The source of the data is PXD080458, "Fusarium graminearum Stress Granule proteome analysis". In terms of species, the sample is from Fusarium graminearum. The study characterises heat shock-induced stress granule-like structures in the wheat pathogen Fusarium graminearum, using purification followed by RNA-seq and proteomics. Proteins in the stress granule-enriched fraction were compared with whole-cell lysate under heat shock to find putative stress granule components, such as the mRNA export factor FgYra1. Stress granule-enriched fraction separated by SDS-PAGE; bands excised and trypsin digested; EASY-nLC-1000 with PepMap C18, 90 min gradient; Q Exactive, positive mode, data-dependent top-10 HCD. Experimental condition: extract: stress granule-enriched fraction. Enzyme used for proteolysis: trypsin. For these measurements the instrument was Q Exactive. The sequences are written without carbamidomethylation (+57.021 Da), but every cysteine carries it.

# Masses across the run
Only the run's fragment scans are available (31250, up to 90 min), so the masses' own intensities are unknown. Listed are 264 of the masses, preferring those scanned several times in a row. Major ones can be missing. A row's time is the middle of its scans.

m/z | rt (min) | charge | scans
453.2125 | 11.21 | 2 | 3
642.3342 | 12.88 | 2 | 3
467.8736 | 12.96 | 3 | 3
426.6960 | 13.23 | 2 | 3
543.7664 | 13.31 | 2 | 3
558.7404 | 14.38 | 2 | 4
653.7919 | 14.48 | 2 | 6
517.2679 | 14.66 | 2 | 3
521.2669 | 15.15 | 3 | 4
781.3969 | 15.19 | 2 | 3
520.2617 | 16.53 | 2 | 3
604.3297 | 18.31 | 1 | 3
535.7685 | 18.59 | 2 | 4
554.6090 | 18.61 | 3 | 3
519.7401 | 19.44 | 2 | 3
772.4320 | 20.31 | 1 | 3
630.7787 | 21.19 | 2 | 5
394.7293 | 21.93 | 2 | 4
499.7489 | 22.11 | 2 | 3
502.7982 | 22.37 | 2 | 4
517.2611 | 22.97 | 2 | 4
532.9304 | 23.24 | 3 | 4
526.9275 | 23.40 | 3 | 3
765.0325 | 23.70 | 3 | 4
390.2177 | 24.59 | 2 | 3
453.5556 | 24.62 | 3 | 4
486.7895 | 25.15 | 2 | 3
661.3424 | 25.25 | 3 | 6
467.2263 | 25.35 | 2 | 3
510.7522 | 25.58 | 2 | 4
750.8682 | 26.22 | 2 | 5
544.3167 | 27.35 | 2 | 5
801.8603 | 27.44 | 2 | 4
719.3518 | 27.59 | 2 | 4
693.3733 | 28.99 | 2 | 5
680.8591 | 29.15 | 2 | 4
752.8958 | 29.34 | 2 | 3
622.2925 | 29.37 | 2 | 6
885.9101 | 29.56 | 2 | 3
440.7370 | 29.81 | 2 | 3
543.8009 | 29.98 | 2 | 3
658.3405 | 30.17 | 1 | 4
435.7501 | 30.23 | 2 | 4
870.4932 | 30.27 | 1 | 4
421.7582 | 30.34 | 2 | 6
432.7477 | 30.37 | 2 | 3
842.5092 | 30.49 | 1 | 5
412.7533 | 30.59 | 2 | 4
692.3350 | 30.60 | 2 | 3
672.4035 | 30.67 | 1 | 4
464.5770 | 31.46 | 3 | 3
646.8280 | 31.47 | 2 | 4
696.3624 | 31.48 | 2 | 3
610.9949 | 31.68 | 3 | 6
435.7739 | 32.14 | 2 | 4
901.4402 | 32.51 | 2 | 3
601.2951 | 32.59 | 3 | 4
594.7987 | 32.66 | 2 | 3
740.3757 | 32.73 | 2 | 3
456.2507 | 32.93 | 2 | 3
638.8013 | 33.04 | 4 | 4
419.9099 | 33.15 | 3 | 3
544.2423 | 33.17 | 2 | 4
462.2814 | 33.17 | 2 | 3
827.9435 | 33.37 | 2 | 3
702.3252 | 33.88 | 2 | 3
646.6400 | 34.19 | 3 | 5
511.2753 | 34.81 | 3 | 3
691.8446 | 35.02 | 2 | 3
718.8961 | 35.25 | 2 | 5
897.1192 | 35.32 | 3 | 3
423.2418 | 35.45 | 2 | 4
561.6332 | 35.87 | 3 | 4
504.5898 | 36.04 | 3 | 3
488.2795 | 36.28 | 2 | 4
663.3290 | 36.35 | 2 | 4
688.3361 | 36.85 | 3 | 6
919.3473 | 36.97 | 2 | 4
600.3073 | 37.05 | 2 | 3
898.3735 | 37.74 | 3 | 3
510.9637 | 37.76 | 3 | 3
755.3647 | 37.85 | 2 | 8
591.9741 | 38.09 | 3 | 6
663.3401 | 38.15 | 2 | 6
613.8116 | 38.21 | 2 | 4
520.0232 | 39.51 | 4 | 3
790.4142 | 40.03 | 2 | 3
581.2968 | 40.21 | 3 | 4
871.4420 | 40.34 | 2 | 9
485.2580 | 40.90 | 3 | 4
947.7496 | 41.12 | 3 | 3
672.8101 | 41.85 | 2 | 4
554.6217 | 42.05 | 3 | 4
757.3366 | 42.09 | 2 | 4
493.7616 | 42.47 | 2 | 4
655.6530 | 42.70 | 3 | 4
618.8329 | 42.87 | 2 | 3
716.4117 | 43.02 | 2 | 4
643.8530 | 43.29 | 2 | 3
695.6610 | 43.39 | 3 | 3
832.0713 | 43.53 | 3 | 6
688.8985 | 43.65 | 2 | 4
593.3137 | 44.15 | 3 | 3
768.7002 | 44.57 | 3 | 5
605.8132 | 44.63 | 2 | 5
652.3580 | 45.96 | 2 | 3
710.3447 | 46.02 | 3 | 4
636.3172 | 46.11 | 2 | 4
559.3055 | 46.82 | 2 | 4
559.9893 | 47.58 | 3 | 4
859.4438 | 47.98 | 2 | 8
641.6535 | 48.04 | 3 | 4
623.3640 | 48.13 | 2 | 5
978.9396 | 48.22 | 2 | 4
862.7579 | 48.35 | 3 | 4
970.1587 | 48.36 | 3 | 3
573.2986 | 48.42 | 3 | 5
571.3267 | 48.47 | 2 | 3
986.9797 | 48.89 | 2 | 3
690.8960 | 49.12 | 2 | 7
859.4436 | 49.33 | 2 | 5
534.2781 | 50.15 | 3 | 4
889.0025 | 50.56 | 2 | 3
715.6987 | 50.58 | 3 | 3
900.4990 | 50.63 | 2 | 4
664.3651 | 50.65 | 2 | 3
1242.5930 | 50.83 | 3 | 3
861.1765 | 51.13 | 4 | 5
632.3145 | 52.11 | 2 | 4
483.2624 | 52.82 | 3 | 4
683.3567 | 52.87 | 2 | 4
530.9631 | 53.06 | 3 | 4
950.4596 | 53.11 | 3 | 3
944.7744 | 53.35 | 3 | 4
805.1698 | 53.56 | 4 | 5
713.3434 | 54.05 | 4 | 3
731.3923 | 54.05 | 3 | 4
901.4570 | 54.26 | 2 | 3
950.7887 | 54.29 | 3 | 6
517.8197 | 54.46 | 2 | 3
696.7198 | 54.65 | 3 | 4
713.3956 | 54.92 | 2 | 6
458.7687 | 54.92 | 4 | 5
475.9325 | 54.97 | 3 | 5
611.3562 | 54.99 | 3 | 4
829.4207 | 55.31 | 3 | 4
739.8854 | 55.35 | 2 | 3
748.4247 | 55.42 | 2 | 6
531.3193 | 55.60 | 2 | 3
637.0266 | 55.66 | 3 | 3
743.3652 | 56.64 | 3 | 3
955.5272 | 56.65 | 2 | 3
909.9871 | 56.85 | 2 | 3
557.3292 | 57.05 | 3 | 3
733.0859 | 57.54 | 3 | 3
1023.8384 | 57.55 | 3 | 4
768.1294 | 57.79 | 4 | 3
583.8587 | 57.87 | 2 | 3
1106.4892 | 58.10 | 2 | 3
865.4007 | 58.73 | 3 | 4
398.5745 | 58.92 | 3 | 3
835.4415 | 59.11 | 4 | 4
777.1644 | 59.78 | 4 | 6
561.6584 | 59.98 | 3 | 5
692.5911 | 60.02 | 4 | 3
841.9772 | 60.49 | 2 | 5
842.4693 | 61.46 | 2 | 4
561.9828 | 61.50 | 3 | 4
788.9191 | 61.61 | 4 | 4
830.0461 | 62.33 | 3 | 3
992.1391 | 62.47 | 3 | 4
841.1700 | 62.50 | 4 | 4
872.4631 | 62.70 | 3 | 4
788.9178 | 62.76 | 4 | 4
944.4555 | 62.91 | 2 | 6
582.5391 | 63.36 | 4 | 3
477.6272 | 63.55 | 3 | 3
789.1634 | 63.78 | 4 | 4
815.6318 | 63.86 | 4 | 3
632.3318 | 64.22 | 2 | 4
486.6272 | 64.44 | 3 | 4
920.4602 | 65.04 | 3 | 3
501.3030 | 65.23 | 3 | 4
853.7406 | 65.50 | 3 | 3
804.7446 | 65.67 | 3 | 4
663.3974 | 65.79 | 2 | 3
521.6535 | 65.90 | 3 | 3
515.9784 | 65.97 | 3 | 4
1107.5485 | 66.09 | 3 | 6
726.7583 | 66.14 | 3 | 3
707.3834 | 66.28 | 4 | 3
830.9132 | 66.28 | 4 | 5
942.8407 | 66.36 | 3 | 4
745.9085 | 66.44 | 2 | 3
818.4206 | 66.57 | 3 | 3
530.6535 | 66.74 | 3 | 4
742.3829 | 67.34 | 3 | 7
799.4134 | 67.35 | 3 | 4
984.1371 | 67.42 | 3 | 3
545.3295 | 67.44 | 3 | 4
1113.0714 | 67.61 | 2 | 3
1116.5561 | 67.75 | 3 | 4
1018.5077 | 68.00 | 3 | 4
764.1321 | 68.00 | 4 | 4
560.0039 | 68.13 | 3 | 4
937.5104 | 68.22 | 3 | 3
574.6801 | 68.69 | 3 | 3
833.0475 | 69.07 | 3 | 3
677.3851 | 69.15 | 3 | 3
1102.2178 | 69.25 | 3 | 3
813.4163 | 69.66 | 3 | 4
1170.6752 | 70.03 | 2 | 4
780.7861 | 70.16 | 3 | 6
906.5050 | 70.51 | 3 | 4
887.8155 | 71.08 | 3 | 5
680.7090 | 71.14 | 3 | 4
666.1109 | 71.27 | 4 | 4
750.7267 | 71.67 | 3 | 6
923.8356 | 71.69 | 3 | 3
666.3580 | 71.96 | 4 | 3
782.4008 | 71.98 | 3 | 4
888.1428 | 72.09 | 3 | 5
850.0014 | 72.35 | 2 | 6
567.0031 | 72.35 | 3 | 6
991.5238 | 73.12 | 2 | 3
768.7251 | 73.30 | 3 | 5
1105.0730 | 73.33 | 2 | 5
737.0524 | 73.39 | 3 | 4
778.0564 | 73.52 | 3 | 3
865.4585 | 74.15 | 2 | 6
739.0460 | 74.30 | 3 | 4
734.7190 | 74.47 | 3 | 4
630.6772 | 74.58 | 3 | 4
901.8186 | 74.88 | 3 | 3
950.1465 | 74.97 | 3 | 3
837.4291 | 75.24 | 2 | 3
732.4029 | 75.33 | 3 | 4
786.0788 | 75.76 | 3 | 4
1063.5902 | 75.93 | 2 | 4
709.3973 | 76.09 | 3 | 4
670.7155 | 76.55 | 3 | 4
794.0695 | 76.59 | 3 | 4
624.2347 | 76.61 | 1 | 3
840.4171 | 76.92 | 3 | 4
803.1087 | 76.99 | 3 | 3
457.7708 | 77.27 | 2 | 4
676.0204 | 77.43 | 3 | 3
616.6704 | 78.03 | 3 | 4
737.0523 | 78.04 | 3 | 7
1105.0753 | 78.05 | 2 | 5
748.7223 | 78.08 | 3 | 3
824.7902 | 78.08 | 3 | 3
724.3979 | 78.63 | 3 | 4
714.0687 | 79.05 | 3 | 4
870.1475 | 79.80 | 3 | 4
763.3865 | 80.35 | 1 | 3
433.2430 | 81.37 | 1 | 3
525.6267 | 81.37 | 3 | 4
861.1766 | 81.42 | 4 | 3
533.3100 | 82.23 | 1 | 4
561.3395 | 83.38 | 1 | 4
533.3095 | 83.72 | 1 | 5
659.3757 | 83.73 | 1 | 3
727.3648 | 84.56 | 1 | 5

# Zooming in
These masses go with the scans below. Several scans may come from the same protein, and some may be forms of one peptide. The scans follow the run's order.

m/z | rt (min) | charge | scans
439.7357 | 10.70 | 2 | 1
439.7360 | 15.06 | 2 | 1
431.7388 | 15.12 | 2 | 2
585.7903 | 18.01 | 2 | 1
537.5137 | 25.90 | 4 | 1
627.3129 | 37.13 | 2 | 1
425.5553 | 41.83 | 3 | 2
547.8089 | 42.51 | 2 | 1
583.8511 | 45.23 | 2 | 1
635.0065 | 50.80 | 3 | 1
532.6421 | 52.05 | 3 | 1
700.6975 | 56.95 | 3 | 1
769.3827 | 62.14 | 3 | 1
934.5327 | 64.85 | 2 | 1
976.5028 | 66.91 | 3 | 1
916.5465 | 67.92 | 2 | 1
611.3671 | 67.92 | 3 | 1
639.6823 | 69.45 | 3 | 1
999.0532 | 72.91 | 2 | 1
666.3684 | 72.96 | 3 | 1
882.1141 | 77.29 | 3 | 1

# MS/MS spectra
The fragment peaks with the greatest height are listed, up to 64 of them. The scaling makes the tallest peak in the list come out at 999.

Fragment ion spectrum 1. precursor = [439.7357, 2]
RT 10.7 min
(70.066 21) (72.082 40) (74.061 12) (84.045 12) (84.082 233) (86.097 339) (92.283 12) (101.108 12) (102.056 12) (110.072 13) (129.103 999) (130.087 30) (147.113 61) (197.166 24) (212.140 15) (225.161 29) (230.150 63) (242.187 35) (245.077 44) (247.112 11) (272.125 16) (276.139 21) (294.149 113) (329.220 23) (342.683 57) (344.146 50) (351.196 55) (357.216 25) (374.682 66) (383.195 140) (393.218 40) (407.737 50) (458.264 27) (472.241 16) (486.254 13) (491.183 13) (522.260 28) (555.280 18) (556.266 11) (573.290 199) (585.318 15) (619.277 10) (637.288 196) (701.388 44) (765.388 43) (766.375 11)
Ions assigned: {"72.082": "immonium V", "84.045": "immonium E-H2O", "84.082": "immonium K-NH3", "86.097": "immonium L/I", "101.108": "immonium K", "102.056": "immonium E", "129.103": "y1-H2O", "130.087": "y1-NH3", "147.113": "y1", "225.161": "b2-NH3", "230.150": "y2-CH4SO", "242.187": "b2", "276.139": "y2-H2O", "294.149": "y2", "329.220": "a3", "344.146": "DEV internal", "351.196": "y6-CH4SO++", "357.216": "b3", "374.682": "y6-NH3++", "383.195": "y6++", "393.218": "y3", "407.737": "prec-CH4SO++", "458.264": "a4", "472.241": "KDEV internal", "486.254": "b4", "491.183": "DEVM[+15.9949] internal", "522.260": "y4", "573.290": "y5-CH4SO", "619.277": "y5-H2O", "637.288": "y5", "701.388": "y6-CH4SO", "765.388": "y6"}
Candidate peptides:
- LKDEVM[+15.9949]K (very likely)

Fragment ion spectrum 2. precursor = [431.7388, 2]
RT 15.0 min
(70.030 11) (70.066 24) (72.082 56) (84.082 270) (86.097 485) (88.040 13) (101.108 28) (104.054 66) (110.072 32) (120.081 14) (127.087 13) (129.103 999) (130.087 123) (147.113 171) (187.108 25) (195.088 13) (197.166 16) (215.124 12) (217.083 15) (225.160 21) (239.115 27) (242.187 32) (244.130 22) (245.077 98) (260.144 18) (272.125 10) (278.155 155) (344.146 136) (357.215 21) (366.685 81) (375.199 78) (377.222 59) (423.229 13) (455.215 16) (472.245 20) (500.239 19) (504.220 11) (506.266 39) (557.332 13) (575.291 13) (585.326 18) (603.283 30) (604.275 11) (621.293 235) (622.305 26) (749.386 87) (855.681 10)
Against scan 1, this peptide measures about 15.99 Da lighter. The peaks in common include that scan's b2, b3 and y1. Shifted by that mass: scan 1's y2 to 278.155, y3 to 377.222, y4 to 506.266, y5 to 621.293, y6 to 749.386.
Ions assigned: {"72.082": "immonium V", "84.082": "immonium K-NH3", "86.097": "immonium L/I", "88.040": "immonium D", "101.108": "immonium K", "104.054": "immonium M", "129.103": "y1-H2O", "130.087": "y1-NH3", "147.113": "y1", "217.083": "DE-CO internal", "225.160": "b2-NH3", "242.187": "b2", "244.130": "KD internal", "245.077": "DE internal", "260.144": "y2-H2O", "278.155": "y2", "344.146": "DEV internal", "357.215": "b3", "366.685": "y6-NH3++", "375.199": "y6++", "377.222": "y3", "423.229": "prec-NH3++", "472.245": "KDEV internal", "506.266": "y4", "557.332": "a5", "585.326": "b5", "603.283": "y5-H2O", "621.293": "y5", "749.386": "y6"}
Candidate peptides:
- LKDEVMK (very likely)

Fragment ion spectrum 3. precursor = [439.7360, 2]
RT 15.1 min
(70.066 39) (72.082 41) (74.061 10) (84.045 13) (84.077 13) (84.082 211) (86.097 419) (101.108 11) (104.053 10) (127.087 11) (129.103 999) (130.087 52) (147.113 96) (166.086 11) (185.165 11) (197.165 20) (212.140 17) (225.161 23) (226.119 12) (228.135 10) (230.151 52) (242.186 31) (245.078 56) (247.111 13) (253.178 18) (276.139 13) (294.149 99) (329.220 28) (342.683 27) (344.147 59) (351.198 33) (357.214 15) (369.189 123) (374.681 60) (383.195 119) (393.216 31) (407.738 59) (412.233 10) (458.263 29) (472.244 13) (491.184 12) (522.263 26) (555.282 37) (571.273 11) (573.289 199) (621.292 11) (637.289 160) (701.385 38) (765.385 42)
The same precursor as scan 1, but 4 min later. The peaks in common include scan 1's b3, y1, y2, y3, y4, y5, y6 and y6++.
Ions assigned: {"72.082": "immonium V", "84.045": "immonium E-H2O", "84.082": "immonium K-NH3", "86.097": "immonium L/I", "101.108": "immonium K", "104.053": "immonium M", "129.103": "y1-H2O", "130.087": "y1-NH3", "147.113": "y1", "225.161": "b2-NH3", "230.151": "y2-CH4SO", "242.186": "b2", "276.139": "y2-H2O", "294.149": "y2", "329.220": "a3", "344.147": "DEV internal", "351.198": "y6-CH4SO++", "357.214": "b3", "374.681": "y6-NH3++", "383.195": "y6++", "393.216": "y3", "407.738": "prec-CH4SO++", "458.263": "y4-CH4SO", "472.244": "KDEV internal", "491.184": "DEVM[+15.9949] internal", "522.263": "y4", "573.289": "y5-CH4SO", "637.289": "y5", "701.385": "y6-CH4SO", "765.385": "y6"}
Candidate peptides:
- LKDEVM[+15.9949]K (very likely)

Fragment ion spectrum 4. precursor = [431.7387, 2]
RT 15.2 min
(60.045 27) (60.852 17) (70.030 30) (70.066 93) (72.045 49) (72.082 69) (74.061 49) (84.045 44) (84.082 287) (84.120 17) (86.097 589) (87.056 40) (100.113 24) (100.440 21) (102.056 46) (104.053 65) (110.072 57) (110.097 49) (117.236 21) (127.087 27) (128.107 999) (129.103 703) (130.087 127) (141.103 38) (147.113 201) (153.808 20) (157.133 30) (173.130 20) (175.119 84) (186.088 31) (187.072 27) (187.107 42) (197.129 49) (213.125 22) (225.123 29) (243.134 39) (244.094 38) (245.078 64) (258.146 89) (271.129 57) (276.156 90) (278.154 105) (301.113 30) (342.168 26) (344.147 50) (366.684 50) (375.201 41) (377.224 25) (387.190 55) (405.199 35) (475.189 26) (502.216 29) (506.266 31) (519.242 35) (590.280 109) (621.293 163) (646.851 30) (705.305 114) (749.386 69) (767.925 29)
The same precursor as scan 2 and at about the same time. The peaks in common include scan 2's y1, y2, y3, y4, y5, y6 and y6++.
Ions assigned: {"72.082": "immonium V", "84.045": "immonium E-H2O", "84.082": "immonium K-NH3", "86.097": "immonium L/I", "102.056": "immonium E", "104.053": "immonium M", "129.103": "y1-H2O", "130.087": "y1-NH3", "147.113": "y1", "278.154": "y2", "344.147": "DEV internal", "366.684": "y6-NH3++", "375.201": "y6++", "377.224": "y3", "475.189": "DEVM internal", "506.266": "y4", "621.293": "y5", "749.386": "y6"}
Candidate peptides:
- LKDEVMK (very likely)

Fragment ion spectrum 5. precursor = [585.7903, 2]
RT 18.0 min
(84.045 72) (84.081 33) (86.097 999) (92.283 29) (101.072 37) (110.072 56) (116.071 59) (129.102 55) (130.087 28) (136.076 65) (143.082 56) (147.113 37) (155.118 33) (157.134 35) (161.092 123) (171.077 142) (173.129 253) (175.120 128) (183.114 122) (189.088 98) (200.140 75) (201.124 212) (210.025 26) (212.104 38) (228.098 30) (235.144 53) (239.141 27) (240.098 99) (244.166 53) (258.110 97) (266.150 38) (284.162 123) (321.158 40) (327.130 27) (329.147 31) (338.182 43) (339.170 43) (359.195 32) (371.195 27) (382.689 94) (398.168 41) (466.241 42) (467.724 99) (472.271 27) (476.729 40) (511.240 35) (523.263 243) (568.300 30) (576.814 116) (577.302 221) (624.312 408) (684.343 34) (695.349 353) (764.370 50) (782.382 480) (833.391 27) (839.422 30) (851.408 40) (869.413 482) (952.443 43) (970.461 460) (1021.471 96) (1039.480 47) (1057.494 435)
Ions assigned: {"84.045": "immonium Q-NH3", "86.097": "immonium L/I", "101.072": "immonium Q", "136.076": "immonium Y", "161.092": "ST-CO internal", "171.077": "ST-H2O internal", "173.129": "a2", "175.120": "y1", "183.114": "b2-H2O", "189.088": "ST internal", "201.124": "b2", "284.162": "b3-H2O", "321.158": "y2-NH3", "338.182": "y2", "339.170": "y6-H2O++", "371.195": "b4-H2O", "382.689": "y7-H2O++", "466.241": "y3", "476.729": "y9-H2O++", "523.263": "y4", "624.312": "y5", "695.349": "y6", "764.370": "y7-H2O", "782.382": "y7", "851.408": "y8-H2O", "869.413": "y8", "952.443": "y9-H2O", "970.461": "y9", "1039.480": "y10-H2O", "1057.494": "y10"}
Candidate peptides:
- ISTSSATGQYR (near certain)
From: Translation initiation factor 5A-like N-terminal domain-containing protein (FUG_LOCUS55344, A0A4E9EAT3, Gibberella zeae)

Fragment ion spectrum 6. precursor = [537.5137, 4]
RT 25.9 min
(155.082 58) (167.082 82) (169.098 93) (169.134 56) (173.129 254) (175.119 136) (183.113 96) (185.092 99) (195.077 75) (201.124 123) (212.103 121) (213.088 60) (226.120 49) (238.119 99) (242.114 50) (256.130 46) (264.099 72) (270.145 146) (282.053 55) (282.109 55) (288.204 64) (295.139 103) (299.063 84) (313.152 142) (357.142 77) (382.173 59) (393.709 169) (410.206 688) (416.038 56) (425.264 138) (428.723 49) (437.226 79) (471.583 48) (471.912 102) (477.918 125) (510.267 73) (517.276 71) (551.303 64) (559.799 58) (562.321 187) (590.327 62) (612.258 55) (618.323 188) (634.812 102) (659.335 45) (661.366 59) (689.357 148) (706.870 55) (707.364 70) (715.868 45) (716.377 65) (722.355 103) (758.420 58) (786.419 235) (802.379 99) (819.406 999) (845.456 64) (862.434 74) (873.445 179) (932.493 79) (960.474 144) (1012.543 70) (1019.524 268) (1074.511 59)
Ions assigned: {"155.082": "GP internal", "167.082": "SP-H2O internal", "169.098": "PA internal", "173.129": "TV-CO internal", "175.119": "y1", "183.113": "TV-H2O internal", "185.092": "SP internal", "201.124": "TV internal", "212.103": "PN internal", "213.088": "b2-H2O", "226.120": "GPA internal", "238.119": "PAS-H2O internal", "242.114": "SGP internal", "256.130": "PAS internal", "288.204": "y2", "295.139": "PNT-H2O internal", "313.152": "PNT internal", "357.142": "b4-H2O", "410.206": "y6++", "425.264": "y3", "510.267": "y8++", "559.799": "y9++", "562.321": "y4", "612.258": "b7-H2O", "706.870": "y12-H2O++", "707.364": "y12-NH3++", "715.868": "y12++", "722.355": "y5", "802.379": "y6-NH3", "819.406": "y6", "932.493": "y7", "1019.524": "y8"}
Candidate peptides:
- ETSGPASSPNTVSIPCHHIR (near certain)
From: Translation initiation factor 5A-like N-terminal domain-containing protein (FUG_LOCUS55344, A0A4E9EAT3, Gibberella zeae)

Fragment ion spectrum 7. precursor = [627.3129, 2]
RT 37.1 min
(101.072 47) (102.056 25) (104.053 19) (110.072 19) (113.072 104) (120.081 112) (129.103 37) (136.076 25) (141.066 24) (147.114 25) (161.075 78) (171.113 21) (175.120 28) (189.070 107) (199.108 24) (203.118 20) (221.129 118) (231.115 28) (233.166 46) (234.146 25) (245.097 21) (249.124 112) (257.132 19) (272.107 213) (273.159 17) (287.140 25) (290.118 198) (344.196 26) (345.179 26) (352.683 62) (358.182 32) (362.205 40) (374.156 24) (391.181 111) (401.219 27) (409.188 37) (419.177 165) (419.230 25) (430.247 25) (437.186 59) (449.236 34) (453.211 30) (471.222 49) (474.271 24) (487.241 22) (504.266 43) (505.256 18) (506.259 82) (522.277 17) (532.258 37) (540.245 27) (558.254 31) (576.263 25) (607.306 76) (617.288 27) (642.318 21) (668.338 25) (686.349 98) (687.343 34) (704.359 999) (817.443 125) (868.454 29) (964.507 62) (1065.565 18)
Ions assigned: {"101.072": "immonium Q", "104.053": "immonium M", "120.081": "immonium F", "129.103": "y1-H2O", "147.114": "y1", "161.075": "a2", "171.113": "PT-CO internal", "189.070": "b2", "199.108": "PT internal", "221.129": "TF-CO internal", "231.115": "TF-H2O internal", "234.146": "y2", "249.124": "TF internal", "272.107": "b3-H2O", "290.118": "b3", "344.196": "y3-H2O", "345.179": "y3-NH3", "352.683": "y7++", "362.205": "y3", "409.188": "a4", "419.177": "b4-H2O", "437.186": "b4", "449.236": "y4", "471.222": "PTGSQ internal", "506.259": "y5", "532.258": "b5-H2O", "558.254": "PTGSQS internal", "607.306": "y6", "686.349": "y7-H2O", "704.359": "y7", "817.443": "y8", "964.507": "y9", "1065.565": "y10"}
Candidate peptides:
- GMTFIPTGSQSK (near certain)
From: Ribose-5-phosphate isomerase (FUG_LOCUS477669, A0A4U9ES73, Gibberella zeae)

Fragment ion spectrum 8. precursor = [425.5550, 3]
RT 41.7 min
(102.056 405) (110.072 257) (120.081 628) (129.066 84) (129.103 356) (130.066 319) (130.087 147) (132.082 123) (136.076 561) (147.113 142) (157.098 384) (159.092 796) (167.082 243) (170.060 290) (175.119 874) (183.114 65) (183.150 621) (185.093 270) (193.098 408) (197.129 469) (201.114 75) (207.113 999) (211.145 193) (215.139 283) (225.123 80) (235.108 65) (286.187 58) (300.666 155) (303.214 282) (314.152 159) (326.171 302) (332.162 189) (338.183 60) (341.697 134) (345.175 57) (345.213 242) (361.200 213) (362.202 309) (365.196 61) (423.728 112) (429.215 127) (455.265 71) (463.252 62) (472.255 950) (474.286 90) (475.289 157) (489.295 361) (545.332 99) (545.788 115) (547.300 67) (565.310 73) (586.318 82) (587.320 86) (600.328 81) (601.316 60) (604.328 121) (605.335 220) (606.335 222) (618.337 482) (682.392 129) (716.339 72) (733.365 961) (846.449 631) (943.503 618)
Ions assigned: nothing assigned
Candidate peptides: no peptide assigned

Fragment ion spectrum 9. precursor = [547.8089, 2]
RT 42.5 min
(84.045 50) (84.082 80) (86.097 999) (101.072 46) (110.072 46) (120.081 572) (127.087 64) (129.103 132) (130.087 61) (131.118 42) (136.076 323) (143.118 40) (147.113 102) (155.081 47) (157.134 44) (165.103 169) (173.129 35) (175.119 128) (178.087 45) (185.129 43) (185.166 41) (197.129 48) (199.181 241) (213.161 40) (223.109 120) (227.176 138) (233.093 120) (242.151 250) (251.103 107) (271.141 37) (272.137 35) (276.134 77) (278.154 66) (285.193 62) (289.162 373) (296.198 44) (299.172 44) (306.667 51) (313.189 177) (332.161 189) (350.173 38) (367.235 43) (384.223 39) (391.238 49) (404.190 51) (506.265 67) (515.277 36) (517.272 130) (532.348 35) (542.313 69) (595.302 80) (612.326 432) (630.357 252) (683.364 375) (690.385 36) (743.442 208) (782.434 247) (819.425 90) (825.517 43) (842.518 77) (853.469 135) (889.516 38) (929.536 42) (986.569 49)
Ions assigned: {"86.097": "immonium L/I", "101.072": "a2", "175.119": "y1", "242.151": "b3", "285.193": "a4", "306.667": "y5++", "313.189": "b4", "515.277": "y4", "595.302": "y5-NH3", "612.326": "y5", "683.364": "y6", "782.434": "y7", "853.469": "y8"}
Candidate peptides:
- GALAVAPPGWR (near certain)
From: Cell morphogenesis protein PAG1 (FUG_LOCUS350207, A0A4E9DHX4, Gibberella zeae)

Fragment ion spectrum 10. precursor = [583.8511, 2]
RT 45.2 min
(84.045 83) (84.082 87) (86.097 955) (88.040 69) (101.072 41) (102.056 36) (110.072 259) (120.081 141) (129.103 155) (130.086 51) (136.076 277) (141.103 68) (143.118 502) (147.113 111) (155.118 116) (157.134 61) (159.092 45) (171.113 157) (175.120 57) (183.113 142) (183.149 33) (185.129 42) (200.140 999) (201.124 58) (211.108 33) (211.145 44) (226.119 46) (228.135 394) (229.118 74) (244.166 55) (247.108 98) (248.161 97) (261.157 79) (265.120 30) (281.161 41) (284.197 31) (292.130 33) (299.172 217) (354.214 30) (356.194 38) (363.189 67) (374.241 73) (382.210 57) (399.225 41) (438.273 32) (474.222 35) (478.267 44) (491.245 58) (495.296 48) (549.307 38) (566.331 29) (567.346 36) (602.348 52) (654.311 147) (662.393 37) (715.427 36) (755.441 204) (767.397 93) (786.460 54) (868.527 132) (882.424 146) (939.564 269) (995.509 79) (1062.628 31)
Ions assigned: {"84.082": "immonium K-NH3", "86.097": "immonium L/I", "129.103": "y1-H2O", "130.086": "y1-NH3", "143.118": "LG-CO internal", "147.113": "y1", "157.134": "IA-CO internal", "171.113": "LG internal", "183.149": "PL-CO internal", "185.129": "IA internal", "200.140": "a2", "211.108": "b2-NH3", "211.145": "PL internal", "228.135": "b2", "261.157": "y2", "281.161": "b3-H2O", "299.172": "b3", "356.194": "ALGN internal", "374.241": "y3", "382.210": "LGNP internal", "438.273": "NPLL internal", "567.346": "y5-NH3", "755.441": "y7", "868.527": "y8", "939.564": "y9"}
Candidate peptides:
- NIALGNPLLNK (likely)
From: Uncharacterized protein (FUG_LOCUS407402, A0A2H3HB30, Gibberella zeae), if the peptide is right

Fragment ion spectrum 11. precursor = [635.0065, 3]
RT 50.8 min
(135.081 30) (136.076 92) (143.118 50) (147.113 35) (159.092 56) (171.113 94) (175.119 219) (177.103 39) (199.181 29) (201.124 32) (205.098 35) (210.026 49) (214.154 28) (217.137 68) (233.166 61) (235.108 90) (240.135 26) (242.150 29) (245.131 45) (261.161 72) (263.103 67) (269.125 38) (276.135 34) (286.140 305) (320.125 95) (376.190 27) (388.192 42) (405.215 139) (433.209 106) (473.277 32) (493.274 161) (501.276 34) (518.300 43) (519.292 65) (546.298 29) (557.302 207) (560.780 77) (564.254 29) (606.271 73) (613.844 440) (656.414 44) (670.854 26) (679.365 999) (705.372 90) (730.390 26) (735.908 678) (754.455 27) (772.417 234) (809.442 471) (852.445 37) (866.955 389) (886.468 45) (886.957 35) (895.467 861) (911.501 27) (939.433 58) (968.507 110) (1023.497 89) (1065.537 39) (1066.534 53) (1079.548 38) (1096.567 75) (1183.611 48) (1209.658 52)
Ions assigned: {"143.118": "a2", "171.113": "b2", "175.119": "y1", "214.154": "LQ-CO internal", "217.137": "LM-CO internal", "233.166": "FL-CO internal", "235.108": "DF-CO internal", "242.150": "LQ internal", "245.131": "LM internal", "261.161": "FL internal", "263.103": "DF internal", "286.140": "b3", "320.125": "GDF internal", "376.190": "DFL internal", "405.215": "a4", "433.209": "b4", "493.274": "y8++", "518.300": "a5", "546.298": "b5", "557.302": "y9++", "613.844": "y10++", "670.854": "y11-NH3++", "679.365": "y11++", "735.908": "y12++", "772.417": "y6", "809.442": "y13++", "866.955": "y14++", "886.468": "y15-H2O++", "886.957": "y15-NH3++", "895.467": "y15++", "968.507": "y8-NH3", "1096.567": "y9-NH3", "1209.658": "y10-NH3"}
Candidate peptides:
- LGDFLMLQGRPCQVIR (near certain)
From: Translation initiation factor 5A-like N-terminal domain-containing protein (FUG_LOCUS55344, A0A4E9EAT3, Gibberella zeae)

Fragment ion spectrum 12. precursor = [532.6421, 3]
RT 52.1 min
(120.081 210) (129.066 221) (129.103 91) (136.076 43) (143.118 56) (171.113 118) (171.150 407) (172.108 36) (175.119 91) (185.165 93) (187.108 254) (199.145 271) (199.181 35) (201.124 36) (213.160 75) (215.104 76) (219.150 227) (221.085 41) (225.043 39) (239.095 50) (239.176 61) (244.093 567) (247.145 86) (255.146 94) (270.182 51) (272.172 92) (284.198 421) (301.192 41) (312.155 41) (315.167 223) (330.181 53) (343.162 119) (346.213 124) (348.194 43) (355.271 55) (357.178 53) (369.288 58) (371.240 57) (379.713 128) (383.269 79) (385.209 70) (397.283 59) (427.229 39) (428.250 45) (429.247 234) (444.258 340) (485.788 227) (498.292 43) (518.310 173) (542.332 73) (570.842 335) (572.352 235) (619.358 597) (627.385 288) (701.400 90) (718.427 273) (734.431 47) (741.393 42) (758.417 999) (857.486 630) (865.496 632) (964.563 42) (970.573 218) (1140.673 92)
Ions assigned: {"129.066": "b2", "143.118": "LG-CO internal", "171.113": "LG internal", "175.119": "y1", "185.165": "VL-CO internal", "187.108": "DV-CO internal", "213.160": "VL internal", "215.104": "DV internal", "244.093": "b3", "270.182": "VLG internal", "284.198": "LGL internal", "315.167": "a4", "330.181": "y3-NH3", "343.162": "b4", "379.713": "y7++", "383.269": "VLGL internal", "385.209": "DVLG internal", "397.283": "LGLL internal", "427.229": "y4-NH3", "429.247": "y8++", "444.258": "y4", "485.788": "y9++", "542.332": "y10++", "570.842": "y11++", "572.352": "y5", "627.385": "y12++", "701.400": "y6", "734.431": "y14++", "741.393": "y7-NH3", "758.417": "y7", "857.486": "y8", "970.573": "y9", "1140.673": "y11"}
Candidate peptides:
- GADVLGLLVGEKPATR (near certain)
From: Cell morphogenesis protein PAG1 (FUG_LOCUS350207, A0A4E9DHX4, Gibberella zeae)
Probably mixed in: VVFVTFVPR/2 at m/z 532.32, with b2 199.145, y2 272.172, b3 346.213, y3 371.240, y4 518.310, y5 619.358, y6 718.427, y7 865.496, y8 964.563

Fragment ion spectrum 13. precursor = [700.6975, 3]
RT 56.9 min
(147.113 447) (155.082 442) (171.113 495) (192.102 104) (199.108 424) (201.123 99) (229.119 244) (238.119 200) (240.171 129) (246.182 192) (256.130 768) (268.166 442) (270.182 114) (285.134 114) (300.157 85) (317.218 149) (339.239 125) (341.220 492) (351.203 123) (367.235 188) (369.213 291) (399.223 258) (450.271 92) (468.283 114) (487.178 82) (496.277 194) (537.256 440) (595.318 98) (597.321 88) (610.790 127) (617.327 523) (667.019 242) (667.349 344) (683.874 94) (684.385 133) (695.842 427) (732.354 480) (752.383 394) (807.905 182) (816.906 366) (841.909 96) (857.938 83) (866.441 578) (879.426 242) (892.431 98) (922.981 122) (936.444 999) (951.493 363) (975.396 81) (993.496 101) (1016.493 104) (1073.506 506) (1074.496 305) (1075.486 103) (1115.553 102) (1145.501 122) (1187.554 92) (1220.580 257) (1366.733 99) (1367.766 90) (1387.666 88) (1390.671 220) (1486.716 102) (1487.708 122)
Ions assigned: {"147.113": "y1", "155.082": "PG internal", "171.113": "a2", "199.108": "b2", "201.123": "VE-CO internal", "229.119": "VE internal", "238.119": "b3-H2O", "246.182": "y2", "256.130": "b3", "268.166": "PGI internal", "270.182": "GIV internal", "285.134": "FH internal", "300.157": "EIG internal", "317.218": "y3", "341.220": "a4", "351.203": "b4-H2O", "367.235": "PGIV internal", "369.213": "b4", "399.223": "GIVE internal", "450.271": "b5-H2O", "468.283": "b5", "496.277": "PGIVE internal", "537.256": "y10++", "597.321": "b6", "610.790": "y11++", "617.327": "y6", "667.019": "y19+++", "667.349": "y19+++ iso1", "695.842": "y13++", "732.354": "y7", "752.383": "y14++", "807.905": "y15-H2O++", "816.906": "y15++", "866.441": "y16++", "879.426": "y8", "892.431": "b17++", "922.981": "y17++", "936.444": "y9", "951.493": "y18++", "1073.506": "y10", "1220.580": "y11", "1390.671": "y13"}
Candidate peptides:
- TPGIVEIGLFHGFN[+0.9840]GNEAVK (near certain)
From: Ribose-5-phosphate isomerase (FUG_LOCUS477669, A0A4U9ES73, Gibberella zeae)

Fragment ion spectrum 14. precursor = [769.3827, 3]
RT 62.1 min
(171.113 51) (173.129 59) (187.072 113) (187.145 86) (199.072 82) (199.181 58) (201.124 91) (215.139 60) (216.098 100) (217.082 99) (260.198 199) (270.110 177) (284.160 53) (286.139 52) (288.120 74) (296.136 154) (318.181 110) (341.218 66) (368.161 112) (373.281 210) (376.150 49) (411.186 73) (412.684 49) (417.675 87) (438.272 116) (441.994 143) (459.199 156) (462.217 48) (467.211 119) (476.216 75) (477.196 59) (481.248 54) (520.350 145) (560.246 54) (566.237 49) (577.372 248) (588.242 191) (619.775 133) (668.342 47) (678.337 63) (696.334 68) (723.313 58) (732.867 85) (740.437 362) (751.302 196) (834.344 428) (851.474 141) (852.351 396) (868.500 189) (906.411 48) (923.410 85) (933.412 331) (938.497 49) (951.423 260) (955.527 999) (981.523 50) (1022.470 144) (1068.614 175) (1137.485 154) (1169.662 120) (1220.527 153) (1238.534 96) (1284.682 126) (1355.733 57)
Ions assigned: {"171.113": "VA internal", "173.129": "TV-CO internal", "187.072": "AD internal", "187.145": "y3++", "199.072": "DT-H2O internal", "201.124": "TV internal", "215.139": "TL internal", "216.098": "SQ internal", "217.082": "DT internal", "260.198": "y2", "270.110": "ADT-H2O internal", "286.139": "VAD internal", "288.120": "ADT internal", "296.136": "b3", "318.181": "GFL internal", "368.161": "YGF internal", "373.281": "y3", "417.675": "b7-H2O++", "459.199": "b4", "467.211": "b8-H2O++", "476.216": "b8++", "481.248": "YGFL internal", "520.350": "y4", "560.246": "b10-H2O++", "577.372": "y5", "588.242": "b5", "619.775": "b11++", "723.313": "a6", "740.437": "y6", "751.302": "b6", "834.344": "b7-H2O", "851.474": "y7-NH3", "852.351": "b7", "868.500": "y7", "933.412": "b8-H2O", "938.497": "y8-NH3", "951.423": "b8", "955.527": "y8", "1022.470": "b9", "1068.614": "y9", "1137.485": "b10", "1169.662": "y10", "1220.527": "b11-H2O", "1238.534": "b11", "1284.682": "y11", "1355.733": "y12"}
Candidate peptides:
- GTHYEYTVADTLSQYGFLLK (near certain)
From: Cell morphogenesis protein PAG1 (FUG_LOCUS350207, A0A4E9DHX4, Gibberella zeae)

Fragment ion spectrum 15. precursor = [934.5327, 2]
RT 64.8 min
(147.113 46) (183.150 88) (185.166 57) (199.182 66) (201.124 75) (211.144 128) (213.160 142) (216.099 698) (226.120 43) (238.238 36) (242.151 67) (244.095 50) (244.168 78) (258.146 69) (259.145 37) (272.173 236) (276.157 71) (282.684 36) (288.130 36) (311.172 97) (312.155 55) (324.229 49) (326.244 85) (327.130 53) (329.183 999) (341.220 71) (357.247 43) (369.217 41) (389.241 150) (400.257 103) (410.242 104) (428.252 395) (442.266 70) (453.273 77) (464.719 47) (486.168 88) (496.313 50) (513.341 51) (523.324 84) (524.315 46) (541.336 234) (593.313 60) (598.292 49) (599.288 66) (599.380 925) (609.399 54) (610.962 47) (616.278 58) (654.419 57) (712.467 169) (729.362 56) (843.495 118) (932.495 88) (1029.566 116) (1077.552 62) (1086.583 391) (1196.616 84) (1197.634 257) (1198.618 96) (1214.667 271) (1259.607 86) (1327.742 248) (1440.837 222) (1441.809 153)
Ions assigned: {"147.113": "y1", "183.150": "LP-CO internal", "185.166": "LV-CO internal", "211.144": "LP internal", "213.160": "LV internal", "216.099": "b2", "242.151": "QL internal", "244.095": "GGE internal", "258.146": "y2-H2O", "276.157": "y2", "311.172": "b3-H2O", "312.155": "b3-NH3", "324.229": "LPL internal", "326.244": "LVL internal", "329.183": "b3", "341.220": "QLV internal", "389.241": "y3", "400.257": "a4", "410.242": "b4-H2O", "428.252": "b4", "453.273": "PLLE internal", "513.341": "a5", "523.324": "b5-H2O", "524.315": "b5-NH3", "541.336": "b5", "599.380": "y5", "654.419": "b6", "712.467": "y6", "843.495": "y7", "1029.566": "y9", "1086.583": "y10", "1197.634": "y11-NH3", "1214.667": "y11", "1327.742": "y12", "1440.837": "y13"}
Candidate peptides:
- SQLVLIQGGEMLPLLEK (near certain)
From: Cell morphogenesis protein PAG1 (FUG_LOCUS350207, A0A4E9DHX4, Gibberella zeae)

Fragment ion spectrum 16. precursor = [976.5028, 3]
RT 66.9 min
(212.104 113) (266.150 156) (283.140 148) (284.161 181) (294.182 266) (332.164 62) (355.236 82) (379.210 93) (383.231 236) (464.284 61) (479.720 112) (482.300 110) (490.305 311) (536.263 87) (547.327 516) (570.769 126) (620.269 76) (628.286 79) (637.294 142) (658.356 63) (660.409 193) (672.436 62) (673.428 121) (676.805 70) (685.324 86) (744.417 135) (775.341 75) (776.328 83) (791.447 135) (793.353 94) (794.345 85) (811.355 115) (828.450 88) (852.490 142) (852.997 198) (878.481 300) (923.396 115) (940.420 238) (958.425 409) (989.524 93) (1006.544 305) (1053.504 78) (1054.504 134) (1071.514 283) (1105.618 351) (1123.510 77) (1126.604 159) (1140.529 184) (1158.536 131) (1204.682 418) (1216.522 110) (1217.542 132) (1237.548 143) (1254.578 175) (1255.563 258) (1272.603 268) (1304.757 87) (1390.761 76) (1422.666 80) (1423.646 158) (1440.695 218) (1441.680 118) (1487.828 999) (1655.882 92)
Ions assigned: {"212.104": "NP internal", "266.150": "PAP internal", "283.140": "NPA internal", "284.161": "PSV internal", "294.182": "y2", "332.164": "SML internal", "379.210": "b3", "383.231": "PSVV internal", "479.720": "b8++", "482.300": "PSVVV internal", "490.305": "y4", "536.263": "b9++", "547.327": "y5", "570.769": "b10-H2O++", "620.269": "b5-NH3", "628.286": "b11-NH3++", "637.294": "b5", "660.409": "y6", "676.805": "b12-NH3++", "685.324": "b12++", "744.417": "y14++", "791.447": "y7", "793.353": "b7-H2O", "794.345": "b7-NH3", "811.355": "b7", "828.450": "y16++", "878.481": "y8", "940.420": "b8-H2O", "958.425": "b8", "989.524": "y9-NH3", "1006.544": "y9", "1053.504": "b9-H2O", "1054.504": "b9-NH3", "1071.514": "b9", "1105.618": "y10", "1140.529": "b10-H2O", "1158.536": "b10", "1204.682": "y11", "1254.578": "b11-H2O", "1255.563": "b11-NH3", "1272.603": "b11", "1390.761": "y13", "1422.666": "b13-H2O", "1423.646": "b13-NH3", "1440.695": "b13", "1487.828": "y14"}
Candidate peptides:
- QLHEESSFISNPAPSVVVQSMLGPVFK (near certain)
From: Translation initiation factor 5A-like N-terminal domain-containing protein (FUG_LOCUS55344, A0A4E9EAT3, Gibberella zeae)

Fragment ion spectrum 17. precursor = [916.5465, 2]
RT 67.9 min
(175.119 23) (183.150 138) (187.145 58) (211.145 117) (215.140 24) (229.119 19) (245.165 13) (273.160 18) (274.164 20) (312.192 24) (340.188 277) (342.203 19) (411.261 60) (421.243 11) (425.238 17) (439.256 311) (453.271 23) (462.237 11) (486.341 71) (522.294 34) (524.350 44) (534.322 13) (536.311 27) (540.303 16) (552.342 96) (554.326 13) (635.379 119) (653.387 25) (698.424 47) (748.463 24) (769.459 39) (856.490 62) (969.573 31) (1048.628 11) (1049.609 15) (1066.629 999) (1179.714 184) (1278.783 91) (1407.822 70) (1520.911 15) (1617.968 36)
Ions assigned: {"175.119": "y1", "183.150": "IP-CO internal", "187.145": "a2", "211.145": "IP internal", "215.140": "b2", "229.119": "EV internal", "312.192": "b3", "340.188": "PIE internal", "342.203": "IEV internal", "411.261": "LPLS internal", "425.238": "PDVL internal", "439.256": "PIEV internal", "453.271": "IPIE internal", "486.341": "y4", "536.311": "b5-H2O", "552.342": "PIEVL internal", "635.379": "b6-H2O", "653.387": "b6", "698.424": "y6", "748.463": "b7-H2O", "769.459": "y7", "856.490": "y8", "969.573": "y9", "1049.609": "y10-NH3", "1066.629": "y10", "1179.714": "y11", "1278.783": "y12", "1407.822": "y13", "1520.911": "y14", "1617.968": "y15"}
Candidate peptides:
- TIPIEVLPLSAPDVLVR (near certain)
From: Ribose-5-phosphate isomerase (FUG_LOCUS477669, A0A4U9ES73, Gibberella zeae)

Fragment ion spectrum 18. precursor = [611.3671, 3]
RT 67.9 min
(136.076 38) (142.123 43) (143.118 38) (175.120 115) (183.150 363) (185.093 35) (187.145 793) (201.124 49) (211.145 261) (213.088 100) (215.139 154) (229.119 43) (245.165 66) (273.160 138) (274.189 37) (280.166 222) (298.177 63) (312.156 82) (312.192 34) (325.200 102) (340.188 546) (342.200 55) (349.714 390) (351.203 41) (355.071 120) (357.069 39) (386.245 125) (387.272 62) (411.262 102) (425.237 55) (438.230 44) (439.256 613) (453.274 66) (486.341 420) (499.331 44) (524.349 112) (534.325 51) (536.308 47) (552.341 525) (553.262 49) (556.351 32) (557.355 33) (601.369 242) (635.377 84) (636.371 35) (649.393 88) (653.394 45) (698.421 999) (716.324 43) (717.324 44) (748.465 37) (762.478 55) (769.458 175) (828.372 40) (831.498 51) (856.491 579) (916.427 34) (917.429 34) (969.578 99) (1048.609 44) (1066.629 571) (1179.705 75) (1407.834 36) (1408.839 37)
Same neutral mass as scan 17, in a different charge state and at about the same time. Shared peaks include scan 17's y4, y6, y7, y8, y9, y10, y11 and y13.
Ions assigned: {"175.120": "y1", "183.150": "IP-CO internal", "185.093": "PD-CO internal", "187.145": "a2", "201.124": "LS internal", "211.145": "IP internal", "213.088": "PD internal", "215.139": "b2", "229.119": "EV internal", "274.189": "y2", "280.166": "PLS-H2O internal", "298.177": "PLS internal", "312.156": "PDV internal", "312.192": "b3", "340.188": "PIE internal", "342.200": "IEV internal", "349.714": "y6++", "387.272": "y3", "411.262": "LPLS internal", "439.256": "PIEV internal", "453.274": "IPIE internal", "486.341": "y4", "536.308": "b5-H2O", "552.341": "PIEVL internal", "601.369": "y5", "635.377": "b6-H2O", "649.393": "PIEVLP internal", "653.394": "b6", "698.421": "y6", "748.465": "b7-H2O", "769.458": "y7", "856.491": "y8", "969.578": "y9", "1048.609": "y10-H2O", "1066.629": "y10", "1179.705": "y11", "1407.834": "y13", "1408.839": "y13 iso1"}
Candidate peptides:
- TIPIEVLPLSAPDVLVR (near certain)
From: Ribose-5-phosphate isomerase (FUG_LOCUS477669, A0A4U9ES73, Gibberella zeae)

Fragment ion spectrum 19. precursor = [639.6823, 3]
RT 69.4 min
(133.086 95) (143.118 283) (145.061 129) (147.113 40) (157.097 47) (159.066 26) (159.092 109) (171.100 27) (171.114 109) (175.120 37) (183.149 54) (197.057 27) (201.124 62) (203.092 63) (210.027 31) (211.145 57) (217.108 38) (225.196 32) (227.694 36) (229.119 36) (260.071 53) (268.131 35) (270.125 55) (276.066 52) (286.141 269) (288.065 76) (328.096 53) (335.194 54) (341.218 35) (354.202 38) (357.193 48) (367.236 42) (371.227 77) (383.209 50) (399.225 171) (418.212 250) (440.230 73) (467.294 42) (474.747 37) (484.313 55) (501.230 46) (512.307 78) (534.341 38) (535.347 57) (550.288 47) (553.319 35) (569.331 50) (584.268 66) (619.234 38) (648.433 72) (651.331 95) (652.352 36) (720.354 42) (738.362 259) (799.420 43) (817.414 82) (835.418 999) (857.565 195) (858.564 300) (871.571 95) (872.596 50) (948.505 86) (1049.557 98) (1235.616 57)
Ions assigned: {"143.118": "a2", "147.113": "y1", "159.092": "y3-H2O++", "171.114": "b2", "183.149": "LP-CO internal", "201.124": "LD-CO internal", "211.145": "LP internal", "229.119": "LD internal", "268.131": "b3-H2O", "286.141": "b3", "335.194": "y3", "357.193": "GIW internal", "371.227": "a4", "399.225": "b4", "418.212": "y8++", "474.747": "y9++", "484.313": "a5", "501.230": "PSTSQ internal", "512.307": "b5", "550.288": "y5", "569.331": "b6", "651.331": "y6", "720.354": "y7-H2O", "738.362": "y7", "817.414": "y8-H2O", "835.418": "y8", "948.505": "y9", "1049.557": "y10", "1235.616": "y11"}
Candidate peptides:
- GLDLLGIWTLPSTSQTSK (near certain)
From: Cell morphogenesis protein PAG1 (FUG_LOCUS350207, A0A4E9DHX4, Gibberella zeae)

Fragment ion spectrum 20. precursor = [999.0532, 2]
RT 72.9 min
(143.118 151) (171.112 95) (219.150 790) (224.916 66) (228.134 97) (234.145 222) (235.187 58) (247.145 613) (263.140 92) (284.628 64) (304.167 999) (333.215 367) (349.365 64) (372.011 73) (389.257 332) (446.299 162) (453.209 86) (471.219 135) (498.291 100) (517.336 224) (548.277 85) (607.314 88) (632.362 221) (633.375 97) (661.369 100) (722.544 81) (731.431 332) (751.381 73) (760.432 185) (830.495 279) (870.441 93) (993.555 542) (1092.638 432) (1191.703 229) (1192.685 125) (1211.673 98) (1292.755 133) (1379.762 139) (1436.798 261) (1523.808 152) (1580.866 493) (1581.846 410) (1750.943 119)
Ions assigned: {"143.118": "GI-CO internal", "171.112": "GI internal", "219.150": "a2", "228.134": "GIG internal", "234.145": "y2", "247.145": "b2", "263.140": "VY internal", "304.167": "b3", "333.215": "y3", "446.299": "y4", "517.336": "y5", "632.362": "y6", "731.431": "y7", "830.495": "y8", "993.555": "y9", "1092.638": "y10", "1191.703": "y11", "1292.755": "y12", "1379.762": "y13", "1436.798": "y14", "1523.808": "y15", "1580.866": "y16", "1750.943": "y18"}
Candidate peptides:
- FVGIGSGSTVVYVVDAIVSK (near certain)
From: Ribose-5-phosphate isomerase (FUG_LOCUS477669, A0A4U9ES73, Gibberella zeae)

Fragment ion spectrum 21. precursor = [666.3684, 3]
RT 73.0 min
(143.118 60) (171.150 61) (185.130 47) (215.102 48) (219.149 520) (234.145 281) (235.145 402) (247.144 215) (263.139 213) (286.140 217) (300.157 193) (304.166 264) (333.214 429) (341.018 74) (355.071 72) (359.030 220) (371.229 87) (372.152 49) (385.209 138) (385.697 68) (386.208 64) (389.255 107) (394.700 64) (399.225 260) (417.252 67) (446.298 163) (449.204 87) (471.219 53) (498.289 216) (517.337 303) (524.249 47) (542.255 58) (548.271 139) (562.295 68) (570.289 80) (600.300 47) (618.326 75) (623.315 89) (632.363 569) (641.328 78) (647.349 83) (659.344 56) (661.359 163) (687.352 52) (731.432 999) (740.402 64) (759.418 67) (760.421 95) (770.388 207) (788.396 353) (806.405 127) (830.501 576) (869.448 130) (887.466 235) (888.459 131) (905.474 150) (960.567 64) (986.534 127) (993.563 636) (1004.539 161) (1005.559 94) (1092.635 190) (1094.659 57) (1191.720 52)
Same neutral mass as scan 20, at another charge and at about the same time. The peaks in common include that scan's y3, y4, y5, y6, y7, y8, y9 and y10.
Ions assigned: {"185.130": "AI internal", "215.102": "VD internal", "219.149": "a2", "234.145": "y2", "235.145": "VY-CO internal", "247.144": "b2", "263.139": "VY internal", "286.140": "VDA internal", "300.157": "DAI internal", "304.166": "b3", "333.214": "y3", "371.229": "AIVS internal", "385.209": "VVDA internal", "389.255": "a4", "399.225": "VDAI internal", "417.252": "b4", "446.298": "y4", "517.337": "y5", "618.326": "b7", "632.363": "y6", "687.352": "b8-H2O", "731.432": "y7", "788.396": "b9-H2O", "806.405": "b9", "830.501": "y8", "887.466": "b10-H2O", "905.474": "b10", "986.534": "b11-H2O", "993.563": "y9", "1004.539": "b11", "1092.635": "y10"}
Candidate peptides:
- FVGIGSGSTVVYVVDAIVSK (near certain)
From: Ribose-5-phosphate isomerase (FUG_LOCUS477669, A0A4U9ES73, Gibberella zeae)

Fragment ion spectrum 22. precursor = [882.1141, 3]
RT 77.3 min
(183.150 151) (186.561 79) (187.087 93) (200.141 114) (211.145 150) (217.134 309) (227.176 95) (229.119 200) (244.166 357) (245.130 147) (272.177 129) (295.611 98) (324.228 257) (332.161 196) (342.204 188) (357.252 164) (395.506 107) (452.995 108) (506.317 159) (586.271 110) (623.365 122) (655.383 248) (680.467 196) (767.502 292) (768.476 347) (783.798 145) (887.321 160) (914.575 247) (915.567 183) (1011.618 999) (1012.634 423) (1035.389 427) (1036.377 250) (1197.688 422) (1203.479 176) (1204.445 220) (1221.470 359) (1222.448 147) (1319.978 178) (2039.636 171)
Ions assigned: {"183.150": "PL-CO internal", "211.145": "PL internal", "217.134": "PF-CO internal", "227.176": "LI internal", "229.119": "ID internal", "244.166": "y2", "245.130": "PF internal", "324.228": "PLL internal", "332.161": "PFS internal", "342.204": "LID internal", "357.252": "y3", "506.317": "y9++", "655.383": "PFSPLL internal", "680.467": "y6", "767.502": "y7", "887.321": "b9-NH3", "914.575": "y8", "1011.618": "y9", "1035.389": "b10", "1197.688": "y11", "1204.445": "b11-NH3", "1221.470": "b11"}
Candidate peptides:
- AGECVTDNGMWLIDAPFSPLLLPK (very likely)
From: Ribose-5-phosphate isomerase (FUG_LOCUS477669, A0A4U9ES73, Gibberella zeae)

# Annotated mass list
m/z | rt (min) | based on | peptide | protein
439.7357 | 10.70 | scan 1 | LKDEVM[+15.9949]K | -
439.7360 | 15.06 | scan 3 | LKDEVM[+15.9949]K | -
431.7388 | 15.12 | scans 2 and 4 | LKDEVMK | -
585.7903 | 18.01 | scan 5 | ISTSSATGQYR | Translation initiation factor 5A-like N-terminal domain-containing protein (A0A4E9EAT3)
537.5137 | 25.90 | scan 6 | ETSGPASSPNTVSIPCHHIR | Translation initiation factor 5A-like N-terminal domain-containing protein (A0A4E9EAT3)
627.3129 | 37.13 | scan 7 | GMTFIPTGSQSK | Ribose-5-phosphate isomerase (A0A4U9ES73)
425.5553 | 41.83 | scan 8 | unassigned | -
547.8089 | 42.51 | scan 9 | GALAVAPPGWR | Cell morphogenesis protein PAG1 (A0A4E9DHX4)
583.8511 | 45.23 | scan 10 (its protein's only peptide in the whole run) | NIALGNPLLNK (uncertain) | Uncharacterized protein (A0A2H3HB30), if the peptide is right (rests on one peptide)
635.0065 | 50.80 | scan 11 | LGDFLMLQGRPCQVIR | Translation initiation factor 5A-like N-terminal domain-containing protein (A0A4E9EAT3)
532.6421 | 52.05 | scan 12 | GADVLGLLVGEKPATR | Cell morphogenesis protein PAG1 (A0A4E9DHX4)
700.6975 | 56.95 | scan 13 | TPGIVEIGLFHGFN[+0.9840]GNEAVK | Ribose-5-phosphate isomerase (A0A4U9ES73)
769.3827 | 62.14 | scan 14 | GTHYEYTVADTLSQYGFLLK | Cell morphogenesis protein PAG1 (A0A4E9DHX4)
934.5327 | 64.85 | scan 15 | SQLVLIQGGEMLPLLEK | Cell morphogenesis protein PAG1 (A0A4E9DHX4)
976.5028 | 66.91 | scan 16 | QLHEESSFISNPAPSVVVQSMLGPVFK | Translation initiation factor 5A-like N-terminal domain-containing protein (A0A4E9EAT3)
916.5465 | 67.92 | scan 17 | TIPIEVLPLSAPDVLVR | Ribose-5-phosphate isomerase (A0A4U9ES73)
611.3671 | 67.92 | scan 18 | TIPIEVLPLSAPDVLVR | Ribose-5-phosphate isomerase (A0A4U9ES73)
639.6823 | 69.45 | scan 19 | GLDLLGIWTLPSTSQTSK | Cell morphogenesis protein PAG1 (A0A4E9DHX4)
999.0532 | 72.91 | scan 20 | FVGIGSGSTVVYVVDAIVSK | Ribose-5-phosphate isomerase (A0A4U9ES73)
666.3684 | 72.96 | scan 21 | FVGIGSGSTVVYVVDAIVSK | Ribose-5-phosphate isomerase (A0A4U9ES73)
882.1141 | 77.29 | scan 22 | AGECVTDNGMWLIDAPFSPLLLPK | Ribose-5-phosphate isomerase (A0A4U9ES73)

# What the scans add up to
- Scans 5, 6, 11 and 16: 4 peptides of Translation initiation factor 5A-like N-terminal domain-containing protein (FUG_LOCUS55344, A0A4E9EAT3, Gibberella zeae). These scans cover residues 439-485 and 495-521 of its 593 residues.
- Scans 7, 13, 17, 18, 20, 21 and 22: 5 peptides of Ribose-5-phosphate isomerase (FUG_LOCUS477669, A0A4U9ES73, Gibberella zeae). These scans cover residues 150-169, 176-187, 269-285, 304-327 and 354-373 of its 401 residues.
- Scans 9, 12, 14, 15 and 19: 5 peptides of Cell morphogenesis protein PAG1 (FUG_LOCUS350207, A0A4E9DHX4, Gibberella zeae). These scans cover residues 2601-2620, 2629-2646, 2668-2694 and 2746-2762 of its 2783 residues.